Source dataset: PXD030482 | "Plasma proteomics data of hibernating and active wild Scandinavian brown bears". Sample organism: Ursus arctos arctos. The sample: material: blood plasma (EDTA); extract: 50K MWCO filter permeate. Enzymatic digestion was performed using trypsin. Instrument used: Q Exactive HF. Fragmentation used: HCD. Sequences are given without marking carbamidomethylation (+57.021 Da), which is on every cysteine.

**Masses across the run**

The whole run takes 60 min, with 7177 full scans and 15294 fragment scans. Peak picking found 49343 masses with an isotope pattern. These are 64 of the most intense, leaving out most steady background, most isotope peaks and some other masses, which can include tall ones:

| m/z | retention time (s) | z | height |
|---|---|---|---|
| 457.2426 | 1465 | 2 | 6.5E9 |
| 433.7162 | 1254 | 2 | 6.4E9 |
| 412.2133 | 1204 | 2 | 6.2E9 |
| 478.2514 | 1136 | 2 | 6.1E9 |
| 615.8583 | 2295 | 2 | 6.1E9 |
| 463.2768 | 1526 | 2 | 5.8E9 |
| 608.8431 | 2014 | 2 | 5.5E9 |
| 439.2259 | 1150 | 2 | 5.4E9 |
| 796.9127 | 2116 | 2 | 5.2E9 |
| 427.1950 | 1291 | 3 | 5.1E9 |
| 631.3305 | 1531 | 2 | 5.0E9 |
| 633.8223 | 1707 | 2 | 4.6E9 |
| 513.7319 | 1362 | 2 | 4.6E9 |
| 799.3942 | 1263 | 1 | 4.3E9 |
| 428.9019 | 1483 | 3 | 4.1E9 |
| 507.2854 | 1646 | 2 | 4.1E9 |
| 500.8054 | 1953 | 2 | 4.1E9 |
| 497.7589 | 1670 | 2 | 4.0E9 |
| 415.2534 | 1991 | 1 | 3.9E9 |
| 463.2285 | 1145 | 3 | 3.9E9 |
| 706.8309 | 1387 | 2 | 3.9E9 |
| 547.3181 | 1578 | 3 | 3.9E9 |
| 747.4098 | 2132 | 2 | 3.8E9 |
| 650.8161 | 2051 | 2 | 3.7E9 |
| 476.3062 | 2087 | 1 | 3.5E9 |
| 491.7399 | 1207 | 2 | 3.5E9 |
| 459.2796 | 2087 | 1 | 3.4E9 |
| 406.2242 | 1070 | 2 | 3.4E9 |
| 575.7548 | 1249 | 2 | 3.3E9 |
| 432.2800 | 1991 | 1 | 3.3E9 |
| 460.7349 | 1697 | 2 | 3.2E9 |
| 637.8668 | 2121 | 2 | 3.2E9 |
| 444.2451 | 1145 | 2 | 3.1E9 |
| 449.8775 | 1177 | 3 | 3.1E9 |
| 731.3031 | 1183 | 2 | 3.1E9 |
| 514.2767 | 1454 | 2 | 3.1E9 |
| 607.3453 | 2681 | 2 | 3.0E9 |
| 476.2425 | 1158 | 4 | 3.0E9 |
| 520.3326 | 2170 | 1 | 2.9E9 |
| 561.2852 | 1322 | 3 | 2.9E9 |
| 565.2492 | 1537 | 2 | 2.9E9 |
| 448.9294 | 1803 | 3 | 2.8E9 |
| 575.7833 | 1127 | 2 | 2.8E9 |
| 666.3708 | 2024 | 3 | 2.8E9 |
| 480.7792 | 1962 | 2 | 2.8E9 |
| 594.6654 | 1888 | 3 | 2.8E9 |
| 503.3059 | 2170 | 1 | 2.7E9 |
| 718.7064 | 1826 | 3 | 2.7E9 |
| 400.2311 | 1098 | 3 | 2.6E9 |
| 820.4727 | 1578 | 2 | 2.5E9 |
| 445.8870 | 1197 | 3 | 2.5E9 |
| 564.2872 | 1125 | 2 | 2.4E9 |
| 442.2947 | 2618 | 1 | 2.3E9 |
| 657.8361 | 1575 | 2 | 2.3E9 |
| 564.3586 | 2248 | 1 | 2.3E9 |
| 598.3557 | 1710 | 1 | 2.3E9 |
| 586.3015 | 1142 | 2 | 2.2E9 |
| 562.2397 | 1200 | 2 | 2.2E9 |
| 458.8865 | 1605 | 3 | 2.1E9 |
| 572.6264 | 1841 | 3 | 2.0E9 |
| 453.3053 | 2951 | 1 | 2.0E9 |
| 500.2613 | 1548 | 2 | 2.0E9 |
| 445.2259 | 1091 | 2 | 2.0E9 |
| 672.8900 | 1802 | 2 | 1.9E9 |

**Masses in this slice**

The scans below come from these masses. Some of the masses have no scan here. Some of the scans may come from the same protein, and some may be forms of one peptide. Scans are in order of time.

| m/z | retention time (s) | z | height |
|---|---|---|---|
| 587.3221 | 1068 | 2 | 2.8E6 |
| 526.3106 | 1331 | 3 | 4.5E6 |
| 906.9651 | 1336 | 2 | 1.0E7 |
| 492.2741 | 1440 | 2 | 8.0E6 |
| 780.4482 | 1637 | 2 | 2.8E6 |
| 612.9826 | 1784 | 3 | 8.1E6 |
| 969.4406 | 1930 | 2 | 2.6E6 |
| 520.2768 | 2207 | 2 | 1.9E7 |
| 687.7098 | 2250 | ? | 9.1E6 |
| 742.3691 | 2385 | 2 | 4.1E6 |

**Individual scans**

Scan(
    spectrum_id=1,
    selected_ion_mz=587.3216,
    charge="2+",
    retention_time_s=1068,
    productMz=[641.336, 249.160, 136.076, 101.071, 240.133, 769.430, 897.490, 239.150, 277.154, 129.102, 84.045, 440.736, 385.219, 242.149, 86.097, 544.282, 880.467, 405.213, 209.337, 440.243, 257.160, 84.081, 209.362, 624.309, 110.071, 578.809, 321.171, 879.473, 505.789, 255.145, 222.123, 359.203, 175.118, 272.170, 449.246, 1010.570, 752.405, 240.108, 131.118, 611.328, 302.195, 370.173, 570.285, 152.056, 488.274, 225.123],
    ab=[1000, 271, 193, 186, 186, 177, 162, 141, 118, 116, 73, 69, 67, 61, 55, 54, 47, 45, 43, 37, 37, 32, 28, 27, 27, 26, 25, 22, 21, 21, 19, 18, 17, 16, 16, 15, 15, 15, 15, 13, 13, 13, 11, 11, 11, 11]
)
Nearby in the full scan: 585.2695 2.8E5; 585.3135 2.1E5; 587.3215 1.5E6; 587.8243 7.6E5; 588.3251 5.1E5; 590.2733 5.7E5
Assigned peaks: 84.045 imm(Q-NH3), 84.081 imm(K-NH3), 86.097 imm(L/I), 101.071 imm(Q), 136.076 imm(Y), 175.118 y(1), 242.149 internal-LQ, 249.160 a(2), 255.145 y(2)-NH3, 257.160 internal-QK, 272.170 y(2), 277.154 b(2), 321.171 y(6)^2, 359.203 y(3), 370.173 internal-PGQS, 385.219 y(7)^2, 405.213 b(3), 440.243 y(8)-H2O^2, 440.736 y(8)-NH3^2, 449.246 y(8)^2, 505.789 y(9)^2, 544.282 y(5), 578.809 parent-NH3^2, 624.309 y(6)-NH3, 641.336 y(6), 752.405 y(7)-NH3, 769.430 y(7), 879.473 y(8)-H2O, 880.467 y(8)-NH3, 897.490 y(8), 1010.570 y(9)
Possible sequences: {"YLQKPGQSPR": "99%"}
Source protein: Ig-like domain-containing protein (A0A452SP17, Ursus americanus)

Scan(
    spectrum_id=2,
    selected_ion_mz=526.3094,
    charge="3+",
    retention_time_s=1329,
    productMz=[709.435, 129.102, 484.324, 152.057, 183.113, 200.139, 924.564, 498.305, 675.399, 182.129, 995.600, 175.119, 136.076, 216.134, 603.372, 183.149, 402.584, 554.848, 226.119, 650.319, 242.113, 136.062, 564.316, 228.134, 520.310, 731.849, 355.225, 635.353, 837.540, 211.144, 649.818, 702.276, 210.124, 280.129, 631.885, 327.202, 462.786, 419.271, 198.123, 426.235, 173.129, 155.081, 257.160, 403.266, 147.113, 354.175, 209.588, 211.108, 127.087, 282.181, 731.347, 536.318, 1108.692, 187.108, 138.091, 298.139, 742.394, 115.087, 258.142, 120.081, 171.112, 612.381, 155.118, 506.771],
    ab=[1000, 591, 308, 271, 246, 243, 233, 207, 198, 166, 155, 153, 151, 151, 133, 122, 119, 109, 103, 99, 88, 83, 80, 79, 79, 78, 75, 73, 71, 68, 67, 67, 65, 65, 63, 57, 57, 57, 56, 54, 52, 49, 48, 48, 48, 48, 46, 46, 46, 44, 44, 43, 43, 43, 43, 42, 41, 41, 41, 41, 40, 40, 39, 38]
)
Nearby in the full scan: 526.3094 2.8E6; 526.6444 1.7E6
Assigned peaks: 127.087 internal-GP-CO, 155.081 internal-GP, 175.119 y(1), 183.149 internal-PL-CO, 187.108 internal-VS, 198.123 internal-PQ-CO, 200.139 a(2), 210.124 b(2)-H2O, 211.108 b(2)-NH3, 211.144 internal-PL, 216.134 internal-SK, 226.119 internal-PQ, 228.134 b(2), 242.113 internal-SGP, 257.160 y(2)-NH3, 282.181 internal-PLA, 298.139 b(3)-NH3, 354.175 b(4)-H2O, 355.225 y(6)^2, 419.271 y(7)^2, 426.235 b(9)-NH3^2, 462.786 y(8)^2, 484.324 y(4), 498.305 y(9)^2, 520.310 parent-H2O^3, 554.848 y(10)^2, 564.316 b(6)-H2O, 603.372 y(11)^2, 612.381 y(5), 631.885 y(12)^2, 635.353 b(7)-H2O, 675.399 y(13)^2, 709.435 y(6), 837.540 y(7), 924.564 y(8), 995.600 y(9), 1108.692 y(10)
Possible sequences: {"QVSGPLASKPQPIVR": "99%"}
Source protein: Sex hormone-binding globulin (SHBG, A0A452QA18, Ursus americanus)

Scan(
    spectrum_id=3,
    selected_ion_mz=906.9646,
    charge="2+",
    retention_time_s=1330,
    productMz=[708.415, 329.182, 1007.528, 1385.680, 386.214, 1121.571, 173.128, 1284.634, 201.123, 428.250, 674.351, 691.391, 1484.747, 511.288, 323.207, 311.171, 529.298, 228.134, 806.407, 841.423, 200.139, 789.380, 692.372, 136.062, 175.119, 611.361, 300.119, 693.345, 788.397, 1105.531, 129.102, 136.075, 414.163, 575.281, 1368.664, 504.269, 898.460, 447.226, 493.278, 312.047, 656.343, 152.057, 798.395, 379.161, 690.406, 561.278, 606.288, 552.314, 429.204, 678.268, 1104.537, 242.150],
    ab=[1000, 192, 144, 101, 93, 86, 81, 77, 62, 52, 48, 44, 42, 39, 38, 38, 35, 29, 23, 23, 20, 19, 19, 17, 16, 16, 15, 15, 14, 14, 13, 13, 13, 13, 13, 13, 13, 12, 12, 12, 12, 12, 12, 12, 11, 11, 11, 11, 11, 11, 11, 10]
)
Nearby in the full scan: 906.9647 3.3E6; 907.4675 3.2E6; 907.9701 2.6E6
Assigned peaks: 136.075 imm(Y), 173.128 a(2), 175.119 y(1), 200.139 internal-QV-CO, 201.123 b(2), 228.134 internal-QV, 242.150 internal-IQ, 300.119 internal-PSD, 311.171 b(3)-H2O, 323.207 internal-PPK, 329.182 b(3), 379.161 internal-TYN, 386.214 y(3), 414.163 internal-NPSD, 428.250 b(4), 447.226 y(8)-NH3^2, 504.269 y(9)^2, 511.288 b(5)-H2O, 529.298 b(5), 611.361 y(5), 674.351 b(6)-H2O, 691.391 y(6)-NH3, 693.345 y(12)^2, 708.415 y(6), 788.397 b(7)-H2O, 789.380 b(7)-NH3, 798.395 y(14)-NH3^2, 806.407 b(7), 898.460 parent-NH3^2, 1007.528 y(9), 1104.537 y(10)-NH3, 1105.531 y(10)-NH3 M+1, 1121.571 y(10), 1284.634 y(11), 1368.664 y(12)-NH3, 1385.680 y(12), 1484.747 y(13)
Possible sequences: {"SIQVTYNPSDPPKPNR": "75%"}

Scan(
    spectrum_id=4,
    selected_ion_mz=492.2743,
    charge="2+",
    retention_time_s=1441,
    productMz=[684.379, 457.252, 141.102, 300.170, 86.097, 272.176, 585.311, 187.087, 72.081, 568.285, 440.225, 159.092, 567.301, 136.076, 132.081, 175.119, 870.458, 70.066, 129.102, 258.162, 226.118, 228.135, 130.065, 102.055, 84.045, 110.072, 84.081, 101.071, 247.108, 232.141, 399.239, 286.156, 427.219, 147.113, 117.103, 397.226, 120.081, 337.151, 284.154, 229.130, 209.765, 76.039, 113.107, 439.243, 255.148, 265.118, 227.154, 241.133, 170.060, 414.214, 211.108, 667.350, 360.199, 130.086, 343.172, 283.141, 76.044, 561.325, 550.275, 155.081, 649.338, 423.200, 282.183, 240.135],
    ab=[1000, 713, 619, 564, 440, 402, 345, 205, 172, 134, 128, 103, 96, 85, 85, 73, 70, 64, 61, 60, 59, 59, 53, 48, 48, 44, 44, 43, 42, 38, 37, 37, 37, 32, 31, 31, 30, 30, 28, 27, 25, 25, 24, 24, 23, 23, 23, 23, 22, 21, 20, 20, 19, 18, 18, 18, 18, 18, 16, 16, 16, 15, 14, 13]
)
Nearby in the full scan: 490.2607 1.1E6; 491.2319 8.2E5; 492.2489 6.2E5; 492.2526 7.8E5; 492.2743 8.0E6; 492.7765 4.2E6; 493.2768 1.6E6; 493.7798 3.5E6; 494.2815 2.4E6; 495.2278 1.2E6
Assigned peaks: 70.066 imm(P), 72.081 imm(V), 84.045 imm(Q-NH3), 86.097 imm(L/I), 101.071 imm(Q), 159.092 imm(W), 175.119 y(1), 226.118 internal-QP, 228.135 internal-VQ, 229.130 y(4)^2, 232.141 y(2), 258.162 internal-WV-CO, 272.176 a(2), 283.141 internal-PQG, 286.156 internal-WV, 300.170 b(2), 343.172 y(3)-NH3, 360.199 y(3), 399.239 b(3), 414.214 internal-WVQ, 427.219 y(7)-NH3^2, 439.243 y(4)-H2O, 440.225 y(4)-NH3, 457.252 y(4), 568.285 y(5)-NH3, 585.311 y(5), 667.350 y(6)-NH3, 684.379 y(6), 870.458 y(7)
Possible sequences: {"LWVQPQGR": "99%"}
Source protein: Sex hormone-binding globulin (SHBG, A0A452QA18, Ursus americanus)

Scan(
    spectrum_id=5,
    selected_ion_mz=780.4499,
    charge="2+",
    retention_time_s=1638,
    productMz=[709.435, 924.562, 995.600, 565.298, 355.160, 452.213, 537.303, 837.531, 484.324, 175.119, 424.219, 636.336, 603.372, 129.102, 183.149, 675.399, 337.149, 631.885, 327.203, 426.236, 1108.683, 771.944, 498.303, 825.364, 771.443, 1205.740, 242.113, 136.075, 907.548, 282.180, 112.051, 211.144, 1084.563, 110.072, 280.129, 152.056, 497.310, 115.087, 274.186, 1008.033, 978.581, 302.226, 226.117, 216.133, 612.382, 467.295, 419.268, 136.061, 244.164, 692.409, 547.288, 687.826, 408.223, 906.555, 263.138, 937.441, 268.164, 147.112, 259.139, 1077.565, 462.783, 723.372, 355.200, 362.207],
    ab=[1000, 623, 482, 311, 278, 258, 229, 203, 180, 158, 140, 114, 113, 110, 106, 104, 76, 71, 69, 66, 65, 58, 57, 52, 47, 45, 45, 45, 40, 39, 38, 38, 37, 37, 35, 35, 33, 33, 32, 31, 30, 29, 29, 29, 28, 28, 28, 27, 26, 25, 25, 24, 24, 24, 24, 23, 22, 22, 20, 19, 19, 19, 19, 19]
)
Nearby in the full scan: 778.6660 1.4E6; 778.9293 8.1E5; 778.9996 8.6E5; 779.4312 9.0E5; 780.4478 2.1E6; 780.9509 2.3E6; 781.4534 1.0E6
Relative to scan 2, this peptide measures about 17.02 Da lighter. The peaks in common include that scan's y(8), y(8)^2, y(9), y(9)^2, y(10), y(11)^2, y(12)^2 and y(13)^2.
Assigned peaks: 175.119 y(1), 183.149 internal-PL-CO, 211.144 internal-PL, 216.133 internal-SK, 226.117 internal-PQ, 242.113 internal-SGP, 268.164 internal-GPL, 274.186 y(2), 280.129 b(3)-H2O, 282.180 internal-PLA, 337.149 b(4)-H2O, 355.160 b(4), 355.200 internal-SGPL, 419.268 y(7)^2, 424.219 a(5), 426.236 b(9)^2, 452.213 b(5), 462.783 y(8)^2, 467.295 y(4)-NH3, 484.324 y(4), 497.310 internal-PLASK, 498.303 y(9)^2, 537.303 a(6), 547.288 b(6)-H2O, 565.298 b(6), 603.372 y(11)^2, 612.382 y(5), 631.885 y(12)^2, 636.336 b(7), 675.399 y(13)^2, 692.409 y(6)-NH3, 709.435 y(6), 723.372 b(8), 771.443 parent-H2O^2, 771.944 parent-H2O^2 M+1, 837.531 y(7), 906.555 y(8)-H2O, 924.562 y(8), 978.581 y(9)-NH3, 995.600 y(9), 1108.683 y(10), 1205.740 y(11)
Possible sequences: {"[-17.0265]-QVSGPLASKPQPIVR": "99%"}
Source protein: Sex hormone-binding globulin (SHBG, A0A452QA18, Ursus americanus)

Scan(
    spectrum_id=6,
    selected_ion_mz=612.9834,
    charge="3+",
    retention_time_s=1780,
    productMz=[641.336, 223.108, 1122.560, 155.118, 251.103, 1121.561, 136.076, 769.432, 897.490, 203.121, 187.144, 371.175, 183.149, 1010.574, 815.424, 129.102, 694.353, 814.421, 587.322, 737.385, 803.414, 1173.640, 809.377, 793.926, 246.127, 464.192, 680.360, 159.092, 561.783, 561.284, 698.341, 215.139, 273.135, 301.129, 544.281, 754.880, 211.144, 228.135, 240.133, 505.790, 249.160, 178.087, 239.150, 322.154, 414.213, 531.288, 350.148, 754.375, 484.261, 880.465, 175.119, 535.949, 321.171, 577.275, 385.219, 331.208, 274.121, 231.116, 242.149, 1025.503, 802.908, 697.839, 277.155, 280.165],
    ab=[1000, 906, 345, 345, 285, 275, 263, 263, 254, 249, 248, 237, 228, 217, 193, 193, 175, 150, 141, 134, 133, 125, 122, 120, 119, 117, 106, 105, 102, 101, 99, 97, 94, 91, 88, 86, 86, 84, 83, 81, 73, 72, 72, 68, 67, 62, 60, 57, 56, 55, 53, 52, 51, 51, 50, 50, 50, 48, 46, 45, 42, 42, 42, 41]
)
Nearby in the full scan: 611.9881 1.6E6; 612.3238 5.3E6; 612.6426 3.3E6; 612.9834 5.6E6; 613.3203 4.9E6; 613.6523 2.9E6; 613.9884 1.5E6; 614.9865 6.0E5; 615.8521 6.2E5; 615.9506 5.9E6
Relative to scan 1, the neutral mass is about 663.30 Da heavier. Recurring here: that scan's y(5), y(6), y(6)^2, y(7), y(7)^2, y(8), y(9) and y(9)^2.
Assigned peaks: 136.076 imm(Y), 159.092 imm(W), 175.119 y(1), 223.108 a(2), 228.135 internal-LN, 242.149 internal-LQ, 249.160 internal-YL-CO, 251.103 b(2), 273.135 internal-NW-CO, 277.155 internal-YL, 301.129 internal-NW, 321.171 y(6)^2, 322.154 internal-WY-CO, 350.148 internal-WY, 385.219 y(7)^2, 414.213 internal-LNW, 464.192 internal-NWY, 505.790 y(9)^2, 544.281 y(5), 577.275 internal-YLNW, 587.322 y(10)^2, 641.336 y(6), 680.360 y(11)^2, 737.385 y(12)^2, 769.432 y(7), 793.926 y(13)^2, 880.465 y(8)-NH3, 897.490 y(8), 1010.574 y(9), 1173.640 y(10)
Possible sequences: {"SYLNWYLQKPGQSPR": "99%"}
Source protein: Ig-like domain-containing protein (A0A452SP17, Ursus americanus)
Another precursor seems to contribute: VMPICLPSKDYAEVGR/3 at m/z 612.31, with 231.116 b(2), 331.208 y(3), 531.288 y(5), 694.353 y(6), 809.377 y(7), 1121.561 y(10)

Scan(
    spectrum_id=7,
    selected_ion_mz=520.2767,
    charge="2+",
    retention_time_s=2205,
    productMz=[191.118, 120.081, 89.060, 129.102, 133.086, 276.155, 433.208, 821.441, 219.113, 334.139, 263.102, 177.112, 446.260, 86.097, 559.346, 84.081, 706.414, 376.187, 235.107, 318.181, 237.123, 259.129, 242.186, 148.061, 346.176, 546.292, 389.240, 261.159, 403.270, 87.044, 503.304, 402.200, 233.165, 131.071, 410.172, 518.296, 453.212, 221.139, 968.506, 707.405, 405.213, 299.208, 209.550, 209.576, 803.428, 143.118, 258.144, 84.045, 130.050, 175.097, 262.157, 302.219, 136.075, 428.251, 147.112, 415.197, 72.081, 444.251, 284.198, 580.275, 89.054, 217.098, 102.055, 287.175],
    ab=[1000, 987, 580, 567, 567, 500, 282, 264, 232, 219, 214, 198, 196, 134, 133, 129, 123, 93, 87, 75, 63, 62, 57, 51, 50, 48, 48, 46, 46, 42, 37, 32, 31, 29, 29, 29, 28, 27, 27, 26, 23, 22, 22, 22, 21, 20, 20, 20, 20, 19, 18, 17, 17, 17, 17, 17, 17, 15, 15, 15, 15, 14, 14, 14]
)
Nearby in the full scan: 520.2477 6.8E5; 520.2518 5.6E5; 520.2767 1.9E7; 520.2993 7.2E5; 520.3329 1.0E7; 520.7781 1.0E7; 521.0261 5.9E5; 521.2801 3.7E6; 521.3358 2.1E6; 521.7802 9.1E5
Assigned peaks: 84.045 imm(E-H2O), 84.081 imm(K-NH3), 86.097 imm(L/I), 102.055 imm(E), 120.081 imm(F), 130.050 y(1)-H2O, 148.061 y(1), 191.118 a(2), 219.113 b(2), 233.165 internal-FL-CO, 235.107 internal-FD-CO, 242.186 internal-IK, 258.144 y(2)-H2O, 259.129 y(2)-NH3, 261.159 internal-FL, 263.102 internal-FD, 276.155 y(2), 284.198 internal-LGI, 299.208 internal-GIK, 318.181 internal-FLG, 334.139 b(3), 376.187 internal-DFL, 389.240 y(3), 410.172 internal-FDF, 428.251 y(4)-H2O, 433.208 internal-DFLG, 446.260 y(4), 559.346 y(5), 706.414 y(6), 803.428 y(7)-H2O, 821.441 y(7), 968.506 y(8)
Possible sequences: {"AFDFLGIKE": "99%"}
Source protein: Complement component C9 (C9, A0A384C7Q7, Ursus maritimus)

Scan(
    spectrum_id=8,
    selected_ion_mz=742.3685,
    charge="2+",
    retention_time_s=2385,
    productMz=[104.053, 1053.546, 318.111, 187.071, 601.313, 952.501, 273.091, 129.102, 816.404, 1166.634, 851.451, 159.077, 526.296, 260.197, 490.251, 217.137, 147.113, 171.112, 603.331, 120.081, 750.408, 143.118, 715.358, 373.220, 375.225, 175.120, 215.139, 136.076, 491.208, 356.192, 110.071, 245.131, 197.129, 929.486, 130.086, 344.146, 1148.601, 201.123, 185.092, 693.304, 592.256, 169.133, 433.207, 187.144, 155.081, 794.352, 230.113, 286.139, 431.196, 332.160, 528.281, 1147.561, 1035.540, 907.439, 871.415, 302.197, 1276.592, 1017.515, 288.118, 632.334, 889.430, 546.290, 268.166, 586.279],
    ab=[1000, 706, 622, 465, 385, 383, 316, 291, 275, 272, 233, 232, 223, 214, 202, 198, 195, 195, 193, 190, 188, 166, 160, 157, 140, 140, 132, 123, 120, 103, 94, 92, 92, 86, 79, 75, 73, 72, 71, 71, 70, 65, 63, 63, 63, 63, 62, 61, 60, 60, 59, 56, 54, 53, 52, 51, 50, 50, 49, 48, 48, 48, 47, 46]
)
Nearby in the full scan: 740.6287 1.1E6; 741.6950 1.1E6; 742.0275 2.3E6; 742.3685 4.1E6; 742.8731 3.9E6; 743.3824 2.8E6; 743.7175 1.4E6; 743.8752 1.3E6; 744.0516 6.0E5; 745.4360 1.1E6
Assigned peaks: 104.053 imm(M), 120.081 imm(F), 129.102 y(1)-H2O, 130.086 y(1)-NH3, 147.113 y(1), 159.077 a(2), 187.071 b(2), 187.144 internal-LT-CO, 197.129 internal-LT-H2O, 215.139 internal-LT, 217.137 internal-ML-CO, 245.131 internal-ML, 260.197 y(2), 318.111 b(3), 344.146 internal-LDD, 375.225 y(3), 431.196 b(4), 490.251 y(4), 603.331 y(5), 750.408 y(6), 851.451 y(7), 952.501 y(8), 1035.540 y(9)-H2O, 1053.546 y(9), 1166.634 y(10)
Possible sequences: {"DAMLTTTFLDDIK": "99%"}
Source protein: Complement component C9 (C9, A0A384C7Q7, Ursus maritimus)

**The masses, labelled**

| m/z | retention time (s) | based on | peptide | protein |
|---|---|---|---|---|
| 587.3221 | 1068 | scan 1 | YLQKPGQSPR | Ig-like domain-containing protein (A0A452SP17) |
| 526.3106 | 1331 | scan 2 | QVSGPLASKPQPIVR | SHBG |
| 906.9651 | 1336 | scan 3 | SIQVTYNPSDPPKPNR (uncertain) | - |
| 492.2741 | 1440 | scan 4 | LWVQPQGR | SHBG |
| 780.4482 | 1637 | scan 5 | [-17.0265]-QVSGPLASKPQPIVR | SHBG |
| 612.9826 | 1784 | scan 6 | SYLNWYLQKPGQSPR | Ig-like domain-containing protein (A0A452SP17) |
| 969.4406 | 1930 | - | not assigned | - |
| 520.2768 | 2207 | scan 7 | AFDFLGIKE | Complement component C9 (A0A384C7Q7) |
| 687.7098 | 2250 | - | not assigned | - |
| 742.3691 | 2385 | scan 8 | DAMLTTTFLDDIK | Complement component C9 (A0A384C7Q7) |

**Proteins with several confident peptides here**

- Scans 1 and 6: 2 peptides of Ig-like domain-containing protein (A0A452SP17, Ursus americanus). These scans cover residues 33-47 of its 145 residues.
- Scans 2, 4 and 5: 2 peptides of Sex hormone-binding globulin (SHBG, A0A452QA18, Ursus americanus). These scans cover residues 157-171 and 342-349 of its 404 residues.
- Scans 7 and 8: 2 peptides of Complement component C9 (C9, A0A384C7Q7, Ursus maritimus). These scans cover residues 316-328 and 561-569 of its 570 residues.